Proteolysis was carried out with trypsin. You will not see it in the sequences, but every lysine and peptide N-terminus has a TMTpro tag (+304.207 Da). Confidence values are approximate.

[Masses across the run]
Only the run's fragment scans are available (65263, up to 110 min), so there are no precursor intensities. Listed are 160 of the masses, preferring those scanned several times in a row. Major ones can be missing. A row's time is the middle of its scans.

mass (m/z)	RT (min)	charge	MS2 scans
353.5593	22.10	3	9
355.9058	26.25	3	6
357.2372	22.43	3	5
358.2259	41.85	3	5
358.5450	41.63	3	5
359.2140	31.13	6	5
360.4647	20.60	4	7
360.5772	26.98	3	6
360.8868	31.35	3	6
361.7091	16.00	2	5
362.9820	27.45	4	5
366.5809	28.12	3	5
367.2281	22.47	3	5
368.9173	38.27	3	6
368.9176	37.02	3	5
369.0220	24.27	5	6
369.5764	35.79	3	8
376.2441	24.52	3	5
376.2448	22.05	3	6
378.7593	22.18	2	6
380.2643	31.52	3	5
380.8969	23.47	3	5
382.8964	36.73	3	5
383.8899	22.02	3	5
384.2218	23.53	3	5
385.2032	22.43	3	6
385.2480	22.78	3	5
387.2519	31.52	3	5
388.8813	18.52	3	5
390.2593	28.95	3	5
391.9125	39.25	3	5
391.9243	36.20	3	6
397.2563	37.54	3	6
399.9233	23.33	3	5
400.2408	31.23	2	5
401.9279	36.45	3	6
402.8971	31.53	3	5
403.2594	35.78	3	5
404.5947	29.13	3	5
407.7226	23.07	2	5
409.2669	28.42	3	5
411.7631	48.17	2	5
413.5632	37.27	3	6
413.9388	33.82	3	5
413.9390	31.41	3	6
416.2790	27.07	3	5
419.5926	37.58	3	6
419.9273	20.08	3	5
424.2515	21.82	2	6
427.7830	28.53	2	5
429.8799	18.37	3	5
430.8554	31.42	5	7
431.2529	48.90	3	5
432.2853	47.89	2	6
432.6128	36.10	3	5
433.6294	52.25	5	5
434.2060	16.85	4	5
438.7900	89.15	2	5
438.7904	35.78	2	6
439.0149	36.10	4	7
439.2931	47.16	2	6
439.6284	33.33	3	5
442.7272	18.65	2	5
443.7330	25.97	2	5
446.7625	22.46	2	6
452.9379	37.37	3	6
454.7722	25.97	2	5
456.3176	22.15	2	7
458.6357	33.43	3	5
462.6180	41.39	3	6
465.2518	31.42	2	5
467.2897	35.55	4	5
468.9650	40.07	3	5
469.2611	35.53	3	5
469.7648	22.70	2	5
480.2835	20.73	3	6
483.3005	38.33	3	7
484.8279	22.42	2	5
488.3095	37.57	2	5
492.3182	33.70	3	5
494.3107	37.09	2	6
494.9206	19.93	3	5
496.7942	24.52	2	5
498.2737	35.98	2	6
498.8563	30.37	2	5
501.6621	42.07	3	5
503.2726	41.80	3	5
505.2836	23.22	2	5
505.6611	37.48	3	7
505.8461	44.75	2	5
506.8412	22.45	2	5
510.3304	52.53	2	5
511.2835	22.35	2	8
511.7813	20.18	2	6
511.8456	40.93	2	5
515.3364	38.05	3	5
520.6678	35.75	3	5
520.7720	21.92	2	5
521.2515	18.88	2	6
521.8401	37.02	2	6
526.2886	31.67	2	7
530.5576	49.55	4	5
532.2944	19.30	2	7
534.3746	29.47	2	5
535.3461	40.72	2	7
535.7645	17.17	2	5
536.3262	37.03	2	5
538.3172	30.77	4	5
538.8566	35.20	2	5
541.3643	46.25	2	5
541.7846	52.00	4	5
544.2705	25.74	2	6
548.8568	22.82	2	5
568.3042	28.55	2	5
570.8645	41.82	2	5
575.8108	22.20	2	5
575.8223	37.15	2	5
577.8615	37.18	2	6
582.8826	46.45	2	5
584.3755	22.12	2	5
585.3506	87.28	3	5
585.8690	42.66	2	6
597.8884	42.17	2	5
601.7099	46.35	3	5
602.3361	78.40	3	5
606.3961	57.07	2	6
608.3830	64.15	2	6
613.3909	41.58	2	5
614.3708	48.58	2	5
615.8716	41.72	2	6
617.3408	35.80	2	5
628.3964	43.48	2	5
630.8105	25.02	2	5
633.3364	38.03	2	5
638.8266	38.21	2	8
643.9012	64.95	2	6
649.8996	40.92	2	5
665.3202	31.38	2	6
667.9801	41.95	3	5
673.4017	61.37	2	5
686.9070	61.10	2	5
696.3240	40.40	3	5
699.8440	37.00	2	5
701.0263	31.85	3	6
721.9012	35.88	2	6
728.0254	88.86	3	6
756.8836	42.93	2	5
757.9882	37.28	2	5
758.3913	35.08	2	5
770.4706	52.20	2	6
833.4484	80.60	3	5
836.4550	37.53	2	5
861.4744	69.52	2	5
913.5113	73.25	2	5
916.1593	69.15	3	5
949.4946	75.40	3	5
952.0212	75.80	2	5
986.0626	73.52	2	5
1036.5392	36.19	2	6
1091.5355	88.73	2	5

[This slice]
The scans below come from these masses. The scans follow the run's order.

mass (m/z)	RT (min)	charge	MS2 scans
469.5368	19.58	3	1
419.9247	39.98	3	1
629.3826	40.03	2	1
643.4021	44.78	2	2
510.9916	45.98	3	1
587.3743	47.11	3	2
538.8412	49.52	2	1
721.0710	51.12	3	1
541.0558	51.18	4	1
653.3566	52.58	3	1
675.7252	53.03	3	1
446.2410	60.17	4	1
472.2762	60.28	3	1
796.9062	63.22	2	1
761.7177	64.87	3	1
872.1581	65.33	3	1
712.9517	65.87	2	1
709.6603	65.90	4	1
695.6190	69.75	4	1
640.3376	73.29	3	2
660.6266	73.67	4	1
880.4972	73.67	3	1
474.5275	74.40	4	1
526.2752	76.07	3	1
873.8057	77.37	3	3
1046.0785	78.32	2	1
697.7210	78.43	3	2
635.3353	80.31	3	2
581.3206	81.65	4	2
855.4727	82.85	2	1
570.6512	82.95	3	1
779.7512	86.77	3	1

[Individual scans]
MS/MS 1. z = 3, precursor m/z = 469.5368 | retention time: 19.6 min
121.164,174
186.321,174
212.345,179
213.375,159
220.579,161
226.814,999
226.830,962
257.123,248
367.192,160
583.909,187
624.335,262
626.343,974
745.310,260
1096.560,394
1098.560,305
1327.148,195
Potential peptides: no peptide assigned

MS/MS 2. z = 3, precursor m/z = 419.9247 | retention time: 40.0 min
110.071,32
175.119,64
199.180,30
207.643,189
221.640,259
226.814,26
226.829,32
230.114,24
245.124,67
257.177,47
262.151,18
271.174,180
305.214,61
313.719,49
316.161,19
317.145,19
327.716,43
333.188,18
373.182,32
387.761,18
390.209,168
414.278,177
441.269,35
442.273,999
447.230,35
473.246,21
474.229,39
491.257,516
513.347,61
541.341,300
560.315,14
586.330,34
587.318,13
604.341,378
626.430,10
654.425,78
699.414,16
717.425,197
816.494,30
Potential peptides:
1) HVLITGASR | 99%
Identified fragments: 110.071 [immonium H]; 175.119 [y1]; 221.640 [b1++]; 230.114 [internal-TGA]; 245.124 [y2-NH3]; 262.151 [y2]; 271.174 [b2++]; 305.214 [cleaved tag]; 316.161 [y3-NH3]; 317.145 [internal-TGAS]; 327.716 [b3++]; 333.188 [y3]; 373.182 [y4-NH3]; 390.209 [y4]; 414.278 [a1]; 442.273 [b1]; 473.246 [y5-H2O]; 474.229 [y5-NH3]; 491.257 [y5]; 513.347 [a2]; 541.341 [b2]; 586.330 [y6-H2O]; 587.318 [y6-NH3]; 604.341 [y6]; 626.430 [a3]; 654.425 [b3]; 699.414 [y7-H2O]; 717.425 [y7]; 816.494 [y8]

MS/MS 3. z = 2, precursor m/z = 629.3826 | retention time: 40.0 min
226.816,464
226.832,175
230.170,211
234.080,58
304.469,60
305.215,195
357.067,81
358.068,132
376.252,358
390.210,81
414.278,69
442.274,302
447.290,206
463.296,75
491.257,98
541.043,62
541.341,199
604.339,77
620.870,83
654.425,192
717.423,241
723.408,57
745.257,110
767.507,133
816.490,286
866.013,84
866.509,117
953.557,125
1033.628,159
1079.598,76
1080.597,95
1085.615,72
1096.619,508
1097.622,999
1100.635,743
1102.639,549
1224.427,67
Same neutral mass as scan 2, at another charge and at about the same time. Recurring here: that scan's b1, b2, b3, y4, y5, y6, y7 and y8.
Potential peptides:
1) HVLITGASR | 99%
Identified fragments: 305.215 [cleaved tag]; 390.210 [y4]; 414.278 [a1]; 442.274 [b1]; 463.296 [b6++]; 491.257 [y5]; 541.341 [b2]; 604.339 [y6]; 620.870 [prec-NH3++]; 654.425 [b3]; 717.423 [y7]; 767.507 [b4]; 816.490 [y8]

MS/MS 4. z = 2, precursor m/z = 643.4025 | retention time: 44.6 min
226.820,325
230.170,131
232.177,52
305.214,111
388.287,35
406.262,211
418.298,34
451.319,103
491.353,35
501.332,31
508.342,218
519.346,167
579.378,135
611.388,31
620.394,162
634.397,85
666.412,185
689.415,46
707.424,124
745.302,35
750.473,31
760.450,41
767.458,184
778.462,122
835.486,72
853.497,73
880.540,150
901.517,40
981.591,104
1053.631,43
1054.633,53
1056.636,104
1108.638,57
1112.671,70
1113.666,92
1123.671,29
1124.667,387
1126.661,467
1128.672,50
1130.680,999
Potential peptides:
1) TLTSAGK | 99%
Identified fragments: 305.214 [cleaved tag]; 406.262 [b1]; 451.319 [y1]; 491.353 [a2]; 501.332 [b2-H2O]; 508.342 [y2]; 519.346 [b2]; 579.378 [y3]; 620.394 [b3]; 634.397 [prec-H2O++]; 666.412 [y4]; 689.415 [b4-H2O]; 707.424 [b4]; 750.473 [a5]; 760.450 [b5-H2O]; 767.458 [y5]; 778.462 [b5]; 835.486 [b6]; 880.540 [y6]

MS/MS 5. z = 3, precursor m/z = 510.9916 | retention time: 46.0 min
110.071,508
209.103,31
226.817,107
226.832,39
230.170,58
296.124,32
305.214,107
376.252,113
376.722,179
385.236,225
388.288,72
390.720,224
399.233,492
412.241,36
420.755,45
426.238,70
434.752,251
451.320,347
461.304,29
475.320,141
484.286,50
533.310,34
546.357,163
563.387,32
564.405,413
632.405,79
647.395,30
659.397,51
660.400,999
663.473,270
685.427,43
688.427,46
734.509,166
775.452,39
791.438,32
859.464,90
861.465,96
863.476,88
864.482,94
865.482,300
Potential peptides:
1) AVANHAVLK | 99%
Identified fragments: 110.071 [immonium H]; 209.103 [internal-HA]; 305.214 [cleaved tag]; 376.252 [b1]; 390.720 [b5-NH3++]; 399.233 [b5++]; 426.238 [b6-NH3++]; 434.752 [b6++]; 451.320 [y1]; 475.320 [b2]; 484.286 [b7++]; 546.357 [b3]; 564.405 [y2]; 632.405 [a4]; 660.400 [b4]; 663.473 [y3]; 734.509 [y4]

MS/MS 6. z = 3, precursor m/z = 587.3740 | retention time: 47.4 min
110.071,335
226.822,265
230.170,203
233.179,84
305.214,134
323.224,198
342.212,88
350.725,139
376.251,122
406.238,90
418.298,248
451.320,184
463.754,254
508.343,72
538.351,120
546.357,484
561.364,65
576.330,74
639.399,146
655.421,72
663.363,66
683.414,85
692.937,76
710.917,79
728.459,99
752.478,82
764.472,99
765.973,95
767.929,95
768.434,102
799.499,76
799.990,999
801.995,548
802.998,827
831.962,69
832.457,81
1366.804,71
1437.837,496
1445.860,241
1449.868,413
Potential peptides:
1) AAEKITSK | 90%
Identified fragments: 305.214 [cleaved tag]; 376.251 [b1]; 451.320 [y1]; 538.351 [y2]; 561.364 [b5++]; 576.330 [b3]; 639.399 [y3]; 692.937 [y7++]; 752.478 [y4]

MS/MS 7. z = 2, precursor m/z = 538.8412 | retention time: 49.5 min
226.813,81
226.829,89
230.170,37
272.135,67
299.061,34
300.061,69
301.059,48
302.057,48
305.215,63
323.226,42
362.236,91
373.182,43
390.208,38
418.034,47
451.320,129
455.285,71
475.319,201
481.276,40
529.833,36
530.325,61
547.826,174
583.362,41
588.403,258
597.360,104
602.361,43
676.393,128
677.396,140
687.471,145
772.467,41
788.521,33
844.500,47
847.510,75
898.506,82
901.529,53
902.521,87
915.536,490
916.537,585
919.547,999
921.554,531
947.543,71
Potential peptides:
1) GLIVTNR | 99%
Identified fragments: 272.135 [y2-NH3]; 305.215 [cleaved tag]; 362.236 [b1]; 373.182 [y3-NH3]; 390.208 [y3]; 475.319 [b2]; 529.833 [prec-H2O++]; 530.325 [prec-NH3++]; 588.403 [b3]; 602.361 [y5]; 687.471 [b4]; 788.521 [b5]

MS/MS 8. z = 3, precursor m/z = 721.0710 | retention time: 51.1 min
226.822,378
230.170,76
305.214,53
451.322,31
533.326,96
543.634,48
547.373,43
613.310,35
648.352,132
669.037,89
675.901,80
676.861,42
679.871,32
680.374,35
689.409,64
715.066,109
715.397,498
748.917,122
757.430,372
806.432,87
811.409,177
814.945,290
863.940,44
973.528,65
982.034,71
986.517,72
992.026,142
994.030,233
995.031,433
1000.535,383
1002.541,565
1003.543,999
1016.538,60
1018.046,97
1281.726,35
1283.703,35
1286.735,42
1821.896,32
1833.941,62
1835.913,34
Potential peptides:
1) LDDKNRPTFAYGR | 90%
Identified fragments: 305.214 [cleaved tag]; 533.326 [b2]; 543.634 [y11+++]; 613.310 [y5]; 648.352 [b3]; 675.901 [b6++]; 715.066 [prec-H2O+++]; 715.397 [prec-NH3+++]; 748.917 [y10-NH3++]; 757.430 [y10++]; 806.432 [y11-NH3++]; 811.409 [y7]; 814.945 [y11++]; 863.940 [y12-NH3++]

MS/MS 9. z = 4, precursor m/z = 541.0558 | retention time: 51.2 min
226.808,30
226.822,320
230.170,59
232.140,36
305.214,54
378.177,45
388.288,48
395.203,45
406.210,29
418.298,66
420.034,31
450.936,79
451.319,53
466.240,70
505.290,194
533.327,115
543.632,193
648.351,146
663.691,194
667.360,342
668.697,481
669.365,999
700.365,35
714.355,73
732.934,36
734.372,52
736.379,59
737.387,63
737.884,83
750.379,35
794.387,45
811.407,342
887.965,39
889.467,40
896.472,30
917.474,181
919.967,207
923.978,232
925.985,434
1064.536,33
The same neutral mass as scan 8, in a different charge state and at about the same time. The peaks in common include scan 8's b2, b3, y7 and y11+++.
Potential peptides:
1) LDDKNRPTFAYGR | 99%
Identified fragments: 232.140 [y2]; 305.214 [cleaved tag]; 378.177 [y3-NH3]; 395.203 [y3]; 406.210 [y7++]; 418.298 [b1]; 450.936 [b6+++]; 466.240 [y4]; 505.290 [y10+++]; 533.327 [b2]; 543.632 [y11+++]; 648.351 [b3]; 714.355 [y6]; 794.387 [y7-NH3]; 811.407 [y7]; 1064.536 [y9-NH3]

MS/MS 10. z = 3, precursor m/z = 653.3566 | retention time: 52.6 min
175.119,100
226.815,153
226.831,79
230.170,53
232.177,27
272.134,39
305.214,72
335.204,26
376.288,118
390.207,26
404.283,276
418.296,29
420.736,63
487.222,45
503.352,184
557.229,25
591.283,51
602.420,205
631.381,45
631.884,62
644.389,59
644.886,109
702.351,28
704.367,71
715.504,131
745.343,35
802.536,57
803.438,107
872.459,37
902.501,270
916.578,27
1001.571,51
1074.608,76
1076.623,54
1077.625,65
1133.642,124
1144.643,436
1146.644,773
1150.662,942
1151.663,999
Potential peptides:
1) IHNNGFVGIGNSAPTR | 90%
Identified fragments: 175.119 [y1]; 305.214 [cleaved tag]; 335.204 [b3++]; 418.296 [b1]; 420.736 [b5++]; 702.351 [y7]; 872.459 [y9]
Likely interfering peptide: VVVLSNTNR [z=2] - 390.207 [y3]; 503.352 [b2]; 591.283 [y5]; 602.420 [b3]; 704.367 [y6]; 715.504 [b4]; 802.536 [b5]; 803.438 [y7]; 902.501 [y8]; 916.578 [b6]

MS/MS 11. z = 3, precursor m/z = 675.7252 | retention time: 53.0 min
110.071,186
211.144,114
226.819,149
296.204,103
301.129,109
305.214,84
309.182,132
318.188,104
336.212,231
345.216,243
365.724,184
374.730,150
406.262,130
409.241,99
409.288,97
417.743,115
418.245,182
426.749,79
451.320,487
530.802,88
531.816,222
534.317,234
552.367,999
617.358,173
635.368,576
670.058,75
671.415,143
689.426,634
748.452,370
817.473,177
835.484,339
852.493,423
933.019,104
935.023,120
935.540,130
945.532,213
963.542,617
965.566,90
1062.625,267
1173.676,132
Potential peptides:
1) TQTLSQPLYHTK | 99%
Identified fragments: 110.071 [immonium H]; 211.144 [internal-PL]; 301.129 [internal-YH]; 305.214 [cleaved tag]; 336.212 [y3-H2O++]; 345.216 [y3++]; 406.262 [b1]; 417.743 [y4-H2O++]; 426.749 [y4++]; 451.320 [y1]; 531.816 [y6++]; 534.317 [b2]; 552.367 [y2]; 617.358 [b3-H2O]; 635.368 [b3]; 671.415 [y3-H2O]; 689.426 [y3]; 748.452 [b4]; 817.473 [b5-H2O]; 835.484 [b5]; 852.493 [y4]; 945.532 [b6-H2O]; 963.542 [b6]; 965.566 [y5]; 1062.625 [y6]; 1173.676 [b8]

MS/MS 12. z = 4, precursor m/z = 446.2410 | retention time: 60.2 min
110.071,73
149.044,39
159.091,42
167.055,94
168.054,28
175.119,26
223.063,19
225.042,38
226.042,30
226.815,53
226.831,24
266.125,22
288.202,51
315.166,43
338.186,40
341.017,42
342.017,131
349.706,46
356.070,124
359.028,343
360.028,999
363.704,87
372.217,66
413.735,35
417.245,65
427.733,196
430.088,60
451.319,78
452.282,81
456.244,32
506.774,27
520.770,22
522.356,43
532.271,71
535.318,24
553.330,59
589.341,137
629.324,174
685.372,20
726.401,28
Potential peptides:
1) FHHQWLPDELR | 99%
Identified fragments: 110.071 [immonium H]; 159.091 [immonium W]; 175.119 [y1]; 288.202 [y2]; 315.166 [y5++]; 363.704 [b3++]; 417.245 [y3]; 427.733 [b4++]; 452.282 [b1]; 520.770 [b5++]; 532.271 [y4]; 589.341 [b2]; 629.324 [y5]; 726.401 [b3]

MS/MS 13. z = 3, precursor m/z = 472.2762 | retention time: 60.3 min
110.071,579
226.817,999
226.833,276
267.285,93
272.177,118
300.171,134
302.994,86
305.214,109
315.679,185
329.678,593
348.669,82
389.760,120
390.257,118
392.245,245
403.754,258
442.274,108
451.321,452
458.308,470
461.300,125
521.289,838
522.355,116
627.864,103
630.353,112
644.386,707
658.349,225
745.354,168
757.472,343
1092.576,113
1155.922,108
Potential peptides:
1) SEHLWIVAR | 80%
2) none of these | 20%
Identified fragments: 110.071 [immonium H]; 272.177 [internal-LW-CO]; 300.171 [internal-LW]; 305.214 [cleaved tag]; 329.678 [b3++]; 392.245 [b1]; 458.308 [y4]; 521.289 [b2]; 630.353 [a3]; 644.386 [y5]; 658.349 [b3]; 757.472 [y6]

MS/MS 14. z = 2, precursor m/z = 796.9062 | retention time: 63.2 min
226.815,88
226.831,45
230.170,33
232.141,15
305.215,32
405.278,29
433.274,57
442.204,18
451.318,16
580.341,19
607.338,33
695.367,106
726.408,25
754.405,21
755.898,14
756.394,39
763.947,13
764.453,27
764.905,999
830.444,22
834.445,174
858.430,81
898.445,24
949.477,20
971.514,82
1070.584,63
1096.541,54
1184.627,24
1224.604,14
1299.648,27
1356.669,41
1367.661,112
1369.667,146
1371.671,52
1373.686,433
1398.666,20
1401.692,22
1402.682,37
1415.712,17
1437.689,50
Potential peptides:
1) QFDYLVNSM(+15.99)R | 99%
Identified fragments: 305.215 [cleaved tag]; 405.278 [a1]; 433.274 [b1]; 580.341 [b2]; 695.367 [b3]; 764.905 [prec-CH4SO++]; 834.445 [y7-CH4SO]; 858.430 [b4]; 898.445 [y7]; 949.477 [y8-CH4SO]; 971.514 [b5]; 1070.584 [b6]; 1096.541 [y9-CH4SO]; 1184.627 [b7]

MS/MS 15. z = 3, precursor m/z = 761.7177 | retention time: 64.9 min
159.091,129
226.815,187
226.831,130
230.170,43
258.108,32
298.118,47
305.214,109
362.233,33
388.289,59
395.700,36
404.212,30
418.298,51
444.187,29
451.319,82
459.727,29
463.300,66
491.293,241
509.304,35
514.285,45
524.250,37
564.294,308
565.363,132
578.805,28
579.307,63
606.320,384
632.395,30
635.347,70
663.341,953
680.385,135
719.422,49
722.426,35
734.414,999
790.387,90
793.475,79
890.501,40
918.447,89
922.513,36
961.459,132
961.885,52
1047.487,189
Potential peptides:
1) GSDPEQEWQEIDNK | 99%
Identified fragments: 159.091 [immonium W]; 305.214 [cleaved tag]; 362.233 [b1]; 444.187 [internal-QEW]; 451.319 [y1]; 564.294 [b3]; 565.363 [y2]; 680.385 [y3]; 790.387 [b5]; 793.475 [y4]; 918.447 [b6]; 922.513 [y5]; 961.459 [y13++]; 1047.487 [b7]

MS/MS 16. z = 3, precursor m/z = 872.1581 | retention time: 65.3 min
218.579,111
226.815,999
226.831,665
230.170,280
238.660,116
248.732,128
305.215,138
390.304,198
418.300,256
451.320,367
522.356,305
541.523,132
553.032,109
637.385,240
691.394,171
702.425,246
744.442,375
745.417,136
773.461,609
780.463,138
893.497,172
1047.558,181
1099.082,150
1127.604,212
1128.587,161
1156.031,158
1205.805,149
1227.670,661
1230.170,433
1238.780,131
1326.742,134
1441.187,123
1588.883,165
Potential peptides:
1) IGTDTTYAPFSSKDAK | 90%
Identified fragments: 305.215 [cleaved tag]; 390.304 [a1]; 418.300 [b1]; 451.320 [y1]; 522.356 [y2]; 637.385 [y3]; 691.394 [b4]; 744.442 [y8++]; 893.497 [b6]; 1099.082 [y15++]; 1127.604 [b8]

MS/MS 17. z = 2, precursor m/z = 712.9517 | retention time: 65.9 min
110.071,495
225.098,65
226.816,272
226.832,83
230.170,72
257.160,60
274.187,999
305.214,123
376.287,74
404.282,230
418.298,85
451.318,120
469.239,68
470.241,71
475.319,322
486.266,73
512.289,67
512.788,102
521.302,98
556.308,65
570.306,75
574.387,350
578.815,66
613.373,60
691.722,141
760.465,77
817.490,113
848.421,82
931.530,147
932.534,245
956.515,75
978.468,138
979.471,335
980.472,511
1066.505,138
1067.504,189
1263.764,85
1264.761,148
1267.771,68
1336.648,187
Potential peptides:
1) INDLTIK | 25%
2) LNVTEIK | 15%
3) IGADVTIK | 10%
4) none of these | 50%
The fragments do not clearly separate these candidates.
Identified fragments (first sequence): 305.214 [cleaved tag]; 418.298 [b1]; 451.318 [y1]; 760.465 [b4]
Likely interfering peptide: VAVWGNHSPTMYPDVR [z=3] - 274.187 [y2]; 475.319 [b2]; 486.266 [y4]; 574.387 [b3]; 817.490 [b5]; 931.530 [b6]; 978.468 [y8]

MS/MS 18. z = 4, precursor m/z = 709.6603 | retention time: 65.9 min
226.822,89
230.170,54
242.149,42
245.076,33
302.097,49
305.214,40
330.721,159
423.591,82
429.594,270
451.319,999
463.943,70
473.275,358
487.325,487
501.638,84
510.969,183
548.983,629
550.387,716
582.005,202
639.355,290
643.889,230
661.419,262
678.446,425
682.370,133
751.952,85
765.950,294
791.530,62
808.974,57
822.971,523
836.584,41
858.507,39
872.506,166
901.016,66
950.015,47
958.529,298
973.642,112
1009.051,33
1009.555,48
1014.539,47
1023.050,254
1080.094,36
Potential peptides:
1) VKHPSEMLNVGDEIQVK | 99%
Identified fragments: 242.149 [internal-IQ]; 245.076 [internal-DE]; 302.097 [internal-GDE]; 305.214 [cleaved tag]; 429.594 [b6+++]; 451.319 [y1]; 473.275 [b7+++]; 487.325 [b3++]; 510.969 [b8+++]; 548.983 [b9+++]; 550.387 [y2]; 582.005 [b10+++]; 639.355 [b12+++]; 643.889 [b6++]; 661.419 [y3-NH3]; 678.446 [y3]; 682.370 [b13+++]; 765.950 [b8++]; 791.530 [y4]; 822.971 [b9++]; 836.584 [b2]; 872.506 [b10++]; 901.016 [b11++]; 950.015 [b12-NH3++]; 958.529 [b12++]; 973.642 [b3]; 1014.539 [b13-NH3++]; 1023.050 [b13++]

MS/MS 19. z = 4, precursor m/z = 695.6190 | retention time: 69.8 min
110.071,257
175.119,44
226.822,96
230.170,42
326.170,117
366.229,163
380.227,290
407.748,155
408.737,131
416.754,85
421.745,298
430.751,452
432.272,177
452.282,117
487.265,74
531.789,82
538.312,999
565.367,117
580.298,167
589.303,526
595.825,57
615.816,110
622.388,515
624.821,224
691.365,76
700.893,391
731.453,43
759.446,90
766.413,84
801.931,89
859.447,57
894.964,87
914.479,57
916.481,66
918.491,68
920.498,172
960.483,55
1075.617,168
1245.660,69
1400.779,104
Potential peptides:
1) FIGHTMADAMPLDPDKNAAR | 99%
Identified fragments: 110.071 [immonium H]; 175.119 [y1]; 326.170 [internal-PLD]; 380.227 [b4++]; 421.745 [b5-H2O++]; 430.751 [b5++]; 432.272 [y5++]; 452.282 [b1]; 487.265 [b6-H2O++]; 531.789 [b7++]; 538.312 [y7++]; 565.367 [b2]; 580.298 [b8-H2O++]; 589.303 [b8++]; 595.825 [y8++]; 615.816 [b9-H2O++]; 622.388 [b3]; 624.821 [b9++]; 691.365 [prec-NH3++++]; 700.893 [y10++]; 731.453 [a4]; 759.446 [b4]; 766.413 [y11++]; 801.931 [y12++]; 859.447 [y13++]; 894.964 [y14++]; 960.483 [y15++]; 1075.617 [y7]; 1400.779 [y10]

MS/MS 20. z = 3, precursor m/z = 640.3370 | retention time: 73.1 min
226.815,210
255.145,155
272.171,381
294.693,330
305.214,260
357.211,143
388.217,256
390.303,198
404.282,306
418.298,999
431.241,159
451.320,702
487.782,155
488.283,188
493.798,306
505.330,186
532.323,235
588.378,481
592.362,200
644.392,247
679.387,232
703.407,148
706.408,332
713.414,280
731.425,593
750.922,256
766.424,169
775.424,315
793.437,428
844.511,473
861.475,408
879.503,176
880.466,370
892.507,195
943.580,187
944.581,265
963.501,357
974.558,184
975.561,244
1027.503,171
Potential peptides:
1) VTSNSVM(+15.99)NSFFIPR | 99%
Identified fragments: 255.145 [y2-NH3]; 272.171 [y2]; 305.214 [cleaved tag]; 404.282 [b1]; 505.330 [b2]; 532.323 [y4]; 592.362 [b3]; 679.387 [y5]; 706.408 [b4]; 766.424 [y6]; 775.424 [b5-H2O]; 793.437 [b5]; 880.466 [y7]; 892.507 [b6]; 963.501 [y8-CH4SO]; 1027.503 [y8]
Likely interfering peptide: LPESLVLGTDHK [z=3] - 451.320 [y1]; 588.378 [y2]; 644.392 [b3]; 703.407 [y3]; 731.425 [b4]; 844.511 [b5]; 861.475 [y5]; 943.580 [b6]; 974.558 [y6]

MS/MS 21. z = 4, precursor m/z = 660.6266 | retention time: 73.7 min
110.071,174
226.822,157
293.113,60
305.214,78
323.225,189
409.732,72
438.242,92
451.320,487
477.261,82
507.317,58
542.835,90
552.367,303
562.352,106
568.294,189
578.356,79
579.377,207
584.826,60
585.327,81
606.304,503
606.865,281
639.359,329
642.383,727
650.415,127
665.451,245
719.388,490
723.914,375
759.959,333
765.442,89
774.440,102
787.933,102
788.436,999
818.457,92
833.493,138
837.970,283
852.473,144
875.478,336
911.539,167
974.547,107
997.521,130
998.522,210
Potential peptides:
1) FKEAAGAYEVLSDAQK | 99%
Identified fragments: 293.113 [internal-YE]; 305.214 [cleaved tag]; 451.320 [y1]; 507.317 [b3++]; 542.835 [b4++]; 562.352 [y2-NH3]; 578.356 [b5++]; 579.377 [y2]; 606.865 [b6++]; 642.383 [b7++]; 650.415 [y3]; 723.914 [b8++]; 765.442 [y4]; 788.436 [b9++]; 837.970 [b10++]; 852.473 [y5]

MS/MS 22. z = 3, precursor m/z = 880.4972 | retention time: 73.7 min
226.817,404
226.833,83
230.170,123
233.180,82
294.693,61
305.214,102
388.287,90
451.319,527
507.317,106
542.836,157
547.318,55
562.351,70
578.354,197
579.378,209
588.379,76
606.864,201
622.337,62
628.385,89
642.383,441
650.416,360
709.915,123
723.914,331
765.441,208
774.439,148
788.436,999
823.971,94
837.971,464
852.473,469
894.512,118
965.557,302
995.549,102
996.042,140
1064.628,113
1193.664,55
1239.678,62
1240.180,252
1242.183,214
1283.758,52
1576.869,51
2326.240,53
Same neutral mass as scan 21, in a different charge state and at about the same time. The peaks in common include that scan's b8++, b9++, b10++, y1, y2, y3, y4 and y5.
Potential peptides:
1) FKEAAGAYEVLSDAQK | 99%
Identified fragments: 305.214 [cleaved tag]; 451.319 [y1]; 507.317 [b3++]; 542.836 [b4++]; 562.351 [y2-NH3]; 578.354 [b5++]; 579.378 [y2]; 606.864 [b6++]; 642.383 [b7++]; 650.416 [y3]; 723.914 [b8++]; 765.441 [y4]; 788.436 [b9++]; 837.971 [b10++]; 852.473 [y5]; 894.512 [b11++]; 965.557 [y6]; 995.549 [b13++]; 1064.628 [y7]; 1193.664 [y8]; 1283.758 [b7]

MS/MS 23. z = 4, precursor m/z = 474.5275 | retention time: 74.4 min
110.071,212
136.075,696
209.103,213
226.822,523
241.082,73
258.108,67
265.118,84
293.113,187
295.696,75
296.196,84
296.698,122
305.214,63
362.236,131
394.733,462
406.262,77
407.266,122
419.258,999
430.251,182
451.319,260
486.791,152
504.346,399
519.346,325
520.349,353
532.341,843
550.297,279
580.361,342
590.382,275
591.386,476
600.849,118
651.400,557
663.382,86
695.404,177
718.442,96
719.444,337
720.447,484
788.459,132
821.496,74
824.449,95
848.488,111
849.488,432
Potential peptides:
1) GGIYEVLAHAEK | 99%
Identified fragments: 110.071 [immonium H]; 136.075 [immonium Y]; 209.103 [internal-AH]; 265.118 [internal-YE-CO]; 293.113 [internal-YE]; 305.214 [cleaved tag]; 362.236 [b1]; 394.733 [y4++]; 419.258 [b2]; 430.251 [y5++]; 451.319 [y1]; 486.791 [y6++]; 504.346 [a3]; 532.341 [b3]; 580.361 [y2]; 600.849 [y8++]; 651.400 [y3]; 695.404 [b4]; 788.459 [y4]; 824.449 [b5]

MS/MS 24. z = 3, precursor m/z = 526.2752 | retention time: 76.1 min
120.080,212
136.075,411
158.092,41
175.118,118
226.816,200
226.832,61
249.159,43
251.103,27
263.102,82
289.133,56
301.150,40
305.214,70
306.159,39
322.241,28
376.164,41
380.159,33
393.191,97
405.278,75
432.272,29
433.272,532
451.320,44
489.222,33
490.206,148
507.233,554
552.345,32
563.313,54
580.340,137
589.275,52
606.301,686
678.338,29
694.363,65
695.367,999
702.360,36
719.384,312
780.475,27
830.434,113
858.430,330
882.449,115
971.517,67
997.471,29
Against scan 14, the neutral mass is about 15.99 Da lighter. Recurring here: that scan's b1, b2, b3, b4 and b5. Shifted by that mass: scan 14's y7 to 882.449.
Potential peptides:
1) QFDYLVNSMR | 99%
Identified fragments: 120.080 [immonium F]; 136.075 [immonium Y]; 158.092 [y1-NH3]; 175.118 [y1]; 263.102 [internal-FD]; 289.133 [y2-NH3]; 301.150 [internal-VNS]; 305.214 [cleaved tag]; 306.159 [y2]; 376.164 [y3-NH3]; 393.191 [y3]; 405.278 [a1]; 433.272 [b1]; 489.222 [y4-H2O]; 490.206 [y4-NH3]; 507.233 [y4]; 552.345 [a2]; 563.313 [b2-NH3]; 580.340 [b2]; 589.275 [y5-NH3]; 606.301 [y5]; 678.338 [b3-NH3]; 695.367 [b3]; 702.360 [y6-NH3]; 719.384 [y6]; 830.434 [a4]; 858.430 [b4]; 882.449 [y7]; 971.517 [b5]; 997.471 [y8]

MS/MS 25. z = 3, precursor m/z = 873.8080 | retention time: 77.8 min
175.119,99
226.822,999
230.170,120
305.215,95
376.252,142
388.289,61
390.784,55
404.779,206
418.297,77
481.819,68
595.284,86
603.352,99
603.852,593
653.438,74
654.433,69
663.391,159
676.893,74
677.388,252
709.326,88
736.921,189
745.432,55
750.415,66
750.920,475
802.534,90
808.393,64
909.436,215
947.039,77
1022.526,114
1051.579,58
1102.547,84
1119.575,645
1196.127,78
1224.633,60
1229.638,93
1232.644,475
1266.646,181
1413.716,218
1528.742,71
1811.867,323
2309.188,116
Potential peptides:
1) AKPGQ(+0.98)DFFPLTVNYQER | 98%
Identified fragments: 175.119 [y1]; 305.215 [cleaved tag]; 376.252 [b1]; 404.779 [b2++]; 481.819 [b4++]; 595.284 [y4]; 603.852 [b6++]; 677.388 [b7++]; 709.326 [y5]; 750.920 [b8++]; 808.393 [y6]; 909.436 [y7]; 947.039 [b12-H2O++]; 1022.526 [y8]; 1102.547 [y9-NH3]; 1119.575 [y9]; 1266.646 [y10]; 1413.716 [y11]; 1528.742 [y12]; 1811.867 [y15]

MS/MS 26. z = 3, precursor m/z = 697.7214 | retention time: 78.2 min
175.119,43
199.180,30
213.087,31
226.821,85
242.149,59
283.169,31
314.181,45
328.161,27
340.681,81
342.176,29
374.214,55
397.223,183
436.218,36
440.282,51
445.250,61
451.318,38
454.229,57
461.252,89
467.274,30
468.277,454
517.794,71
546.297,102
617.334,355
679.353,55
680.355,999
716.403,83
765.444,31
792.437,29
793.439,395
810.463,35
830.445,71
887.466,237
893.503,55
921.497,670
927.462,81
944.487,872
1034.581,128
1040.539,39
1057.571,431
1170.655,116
Potential peptides:
1) YPDLQIIGGNVATAAGAR | 99%
Identified fragments: 175.119 [y1]; 213.087 [internal-PD]; 242.149 [internal-LQ]; 328.161 [internal-GGNV]; 342.176 [internal-IGGN]; 374.214 [y4]; 440.282 [a1]; 445.250 [y5]; 454.229 [internal-PDLQ]; 468.277 [b1]; 546.297 [y6]; 617.334 [y7]; 680.355 [b3]; 716.403 [y8]; 765.444 [a4]; 793.439 [b4]; 830.445 [y9]; 887.466 [y10]; 893.503 [a5]; 921.497 [b5]; 927.462 [y11-NH3]; 944.487 [y11]; 1034.581 [b6]; 1040.539 [y12-NH3]; 1057.571 [y12]; 1170.655 [y13]

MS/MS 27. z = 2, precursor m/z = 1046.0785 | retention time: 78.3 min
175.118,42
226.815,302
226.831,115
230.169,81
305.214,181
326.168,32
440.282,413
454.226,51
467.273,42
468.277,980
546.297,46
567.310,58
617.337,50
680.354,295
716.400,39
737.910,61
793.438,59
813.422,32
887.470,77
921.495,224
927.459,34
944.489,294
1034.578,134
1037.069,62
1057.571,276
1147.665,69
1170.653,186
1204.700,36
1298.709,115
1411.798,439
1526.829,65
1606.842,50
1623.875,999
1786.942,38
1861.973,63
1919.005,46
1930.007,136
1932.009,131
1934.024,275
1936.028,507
The same neutral mass as scan 26, at another charge and at about the same time. The peaks in common include that scan's y1, y6, y7, y8, y10, y11, y12 and y13.
Potential peptides:
1) YPDLQIIGGNVATAAGAR | 99%
Identified fragments: 175.118 [y1]; 305.214 [cleaved tag]; 326.168 [internal-PDL]; 440.282 [a1]; 454.226 [internal-PDLQ]; 468.277 [b1]; 546.297 [y6]; 567.310 [internal-PDLQI]; 617.337 [y7]; 680.354 [b3]; 716.400 [y8]; 793.438 [b4]; 813.422 [y9-NH3]; 887.470 [y10]; 921.495 [b5]; 927.459 [y11-NH3]; 944.489 [y11]; 1034.578 [b6]; 1037.069 [prec-H2O++]; 1057.571 [y12]; 1147.665 [b7]; 1170.653 [y13]; 1298.709 [y14]; 1411.798 [y15]; 1526.829 [y16]; 1606.842 [y17-NH3]; 1623.875 [y17]

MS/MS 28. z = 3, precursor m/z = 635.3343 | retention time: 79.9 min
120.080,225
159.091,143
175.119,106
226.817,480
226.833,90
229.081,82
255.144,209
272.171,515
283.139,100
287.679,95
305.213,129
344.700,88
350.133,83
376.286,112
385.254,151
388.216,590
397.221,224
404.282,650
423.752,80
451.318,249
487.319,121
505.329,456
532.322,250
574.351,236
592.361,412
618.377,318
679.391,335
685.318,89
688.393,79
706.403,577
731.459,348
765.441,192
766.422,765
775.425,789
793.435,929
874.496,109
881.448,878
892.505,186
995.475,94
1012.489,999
Against scan 20, the neutral mass is about 15.01 Da lighter. Recurring here: that scan's b3, b4, b5, b6, y2, y4, y5 and y6. Shifted by that mass: that scan's y8 to 1012.489.
Potential peptides:
1) VTSNSVMN(+0.98)SFFIPR | 99%
Identified fragments: 120.080 [immonium F]; 175.119 [y1]; 255.144 [y2-NH3]; 272.171 [y2]; 305.213 [cleaved tag]; 350.133 [internal-N(+0.98)SF]; 376.286 [a1]; 385.254 [y3]; 404.282 [b1]; 487.319 [b2-H2O]; 505.329 [b2]; 532.322 [y4]; 574.351 [b3-H2O]; 592.361 [b3]; 679.391 [y5]; 688.393 [b4-H2O]; 706.403 [b4]; 765.441 [a5]; 766.422 [y6]; 775.425 [b5-H2O]; 793.435 [b5]; 874.496 [b6-H2O]; 881.448 [y7]; 892.505 [b6]; 1012.489 [y8]

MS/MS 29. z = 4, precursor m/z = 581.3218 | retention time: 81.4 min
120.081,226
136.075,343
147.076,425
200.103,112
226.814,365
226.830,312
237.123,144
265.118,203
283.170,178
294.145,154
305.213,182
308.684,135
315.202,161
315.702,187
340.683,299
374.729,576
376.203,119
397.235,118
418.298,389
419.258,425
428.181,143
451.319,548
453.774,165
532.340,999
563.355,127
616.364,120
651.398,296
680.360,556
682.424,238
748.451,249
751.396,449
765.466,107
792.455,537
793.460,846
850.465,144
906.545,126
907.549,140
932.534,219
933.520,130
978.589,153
Potential peptides:
1) LM(+15.99)DAVTYYLPSPAEK | 90%
Identified fragments: 136.075 [immonium Y]; 305.213 [cleaved tag]; 374.729 [y4++]; 418.298 [b1]; 428.181 [internal-TYY]; 451.319 [y1]; 616.364 [b3-CH4SO]; 651.398 [y3]; 680.360 [b3]; 748.451 [y4]; 751.396 [b4]; 850.465 [b5]; 932.534 [y6]

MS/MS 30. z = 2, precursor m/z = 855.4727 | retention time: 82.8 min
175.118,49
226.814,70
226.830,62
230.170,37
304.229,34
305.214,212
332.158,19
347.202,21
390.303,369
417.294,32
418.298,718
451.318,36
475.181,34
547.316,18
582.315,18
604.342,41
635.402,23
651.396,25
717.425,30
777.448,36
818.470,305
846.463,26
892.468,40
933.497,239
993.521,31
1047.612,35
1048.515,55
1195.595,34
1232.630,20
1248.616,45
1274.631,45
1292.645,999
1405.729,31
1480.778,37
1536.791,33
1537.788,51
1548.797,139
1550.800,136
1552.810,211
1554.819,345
Potential peptides:
1) IPFDDTLGSLTAR | 99%
Identified fragments: 175.118 [y1]; 305.214 [cleaved tag]; 347.202 [y3]; 390.303 [a1]; 418.298 [b1]; 475.181 [internal-PFDD]; 547.316 [y5]; 604.342 [y6]; 717.425 [y7]; 777.448 [b4]; 818.470 [y8]; 846.463 [prec-H2O++]; 892.468 [b5]; 933.497 [y9]; 993.521 [b6]; 1048.515 [y10]; 1195.595 [y11]; 1232.630 [b9-H2O]; 1274.631 [y12-H2O]; 1292.645 [y12]

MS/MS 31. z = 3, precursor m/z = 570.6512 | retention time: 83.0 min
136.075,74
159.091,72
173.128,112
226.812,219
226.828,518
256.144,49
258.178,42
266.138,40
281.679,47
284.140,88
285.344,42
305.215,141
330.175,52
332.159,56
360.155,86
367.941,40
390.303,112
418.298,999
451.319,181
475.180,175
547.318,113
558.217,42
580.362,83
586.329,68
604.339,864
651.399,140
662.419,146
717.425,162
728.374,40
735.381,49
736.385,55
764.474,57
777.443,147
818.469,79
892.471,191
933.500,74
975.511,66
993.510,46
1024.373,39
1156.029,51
The same neutral mass as scan 30, in a different charge state and at about the same time. The peaks in common include scan 30's b4, b5, b6, y5, y6, y7, y8 and y9.
Potential peptides:
1) IPFDDTLGSLTAR | 99%
Identified fragments: 305.215 [cleaved tag]; 330.175 [y3-NH3]; 360.155 [internal-PFD]; 390.303 [a1]; 418.298 [b1]; 475.180 [internal-PFDD]; 547.318 [y5]; 586.329 [y6-H2O]; 604.339 [y6]; 662.419 [b3]; 717.425 [y7]; 777.443 [b4]; 818.469 [y8]; 892.471 [b5]; 933.500 [y9]; 975.511 [b6-H2O]; 993.510 [b6]

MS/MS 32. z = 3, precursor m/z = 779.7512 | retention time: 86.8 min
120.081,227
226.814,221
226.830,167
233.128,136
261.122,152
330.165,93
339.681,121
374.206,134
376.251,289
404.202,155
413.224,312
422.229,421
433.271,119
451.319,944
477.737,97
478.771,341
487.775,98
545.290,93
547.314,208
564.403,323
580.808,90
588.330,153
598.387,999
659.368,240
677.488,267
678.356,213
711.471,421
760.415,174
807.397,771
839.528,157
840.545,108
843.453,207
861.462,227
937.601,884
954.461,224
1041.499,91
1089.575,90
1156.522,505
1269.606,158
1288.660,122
Potential peptides:
1) QNMEFSDLTQQLFK | 99%
Identified fragments: 120.081 [immonium F]; 330.165 [internal-DLT]; 433.271 [b1]; 451.319 [y1]; 547.314 [b2]; 598.387 [y2]; 678.356 [b3]; 711.471 [y3]; 807.397 [b4]; 839.528 [y4]; 954.461 [b5]; 1041.499 [b6]; 1156.522 [b7]; 1269.606 [b8]

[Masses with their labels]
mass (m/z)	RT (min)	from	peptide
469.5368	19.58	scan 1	unassigned
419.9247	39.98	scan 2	HVLITGASR
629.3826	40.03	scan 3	HVLITGASR
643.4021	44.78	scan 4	TLTSAGK
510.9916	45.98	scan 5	AVANHAVLK
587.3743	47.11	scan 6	AAEKITSK
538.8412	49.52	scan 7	GLIVTNR
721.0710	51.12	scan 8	LDDKNRPTFAYGR
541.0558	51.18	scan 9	LDDKNRPTFAYGR
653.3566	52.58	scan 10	IHNNGFVGIGNSAPTR
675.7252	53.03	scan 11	TQTLSQPLYHTK
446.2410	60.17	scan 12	FHHQWLPDELR
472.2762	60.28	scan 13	SEHLWIVAR (uncertain)
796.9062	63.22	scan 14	QFDYLVNSM(+15.99)R
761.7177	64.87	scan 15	GSDPEQEWQEIDNK
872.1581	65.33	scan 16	IGTDTTYAPFSSKDAK
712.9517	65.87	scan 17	INDLTIK (only a guess)
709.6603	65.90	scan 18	VKHPSEMLNVGDEIQVK
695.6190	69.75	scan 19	FIGHTMADAMPLDPDKNAAR
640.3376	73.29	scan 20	VTSNSVM(+15.99)NSFFIPR
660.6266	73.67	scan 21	FKEAAGAYEVLSDAQK
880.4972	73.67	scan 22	FKEAAGAYEVLSDAQK
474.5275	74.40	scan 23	GGIYEVLAHAEK
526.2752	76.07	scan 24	QFDYLVNSMR
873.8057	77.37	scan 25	AKPGQ(+0.98)DFFPLTVNYQER
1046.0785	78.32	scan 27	YPDLQIIGGNVATAAGAR
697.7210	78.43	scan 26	YPDLQIIGGNVATAAGAR
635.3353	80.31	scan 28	VTSNSVMN(+0.98)SFFIPR
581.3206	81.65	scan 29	LM(+15.99)DAVTYYLPSPAEK
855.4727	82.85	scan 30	IPFDDTLGSLTAR
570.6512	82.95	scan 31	IPFDDTLGSLTAR
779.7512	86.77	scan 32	QNMEFSDLTQQLFK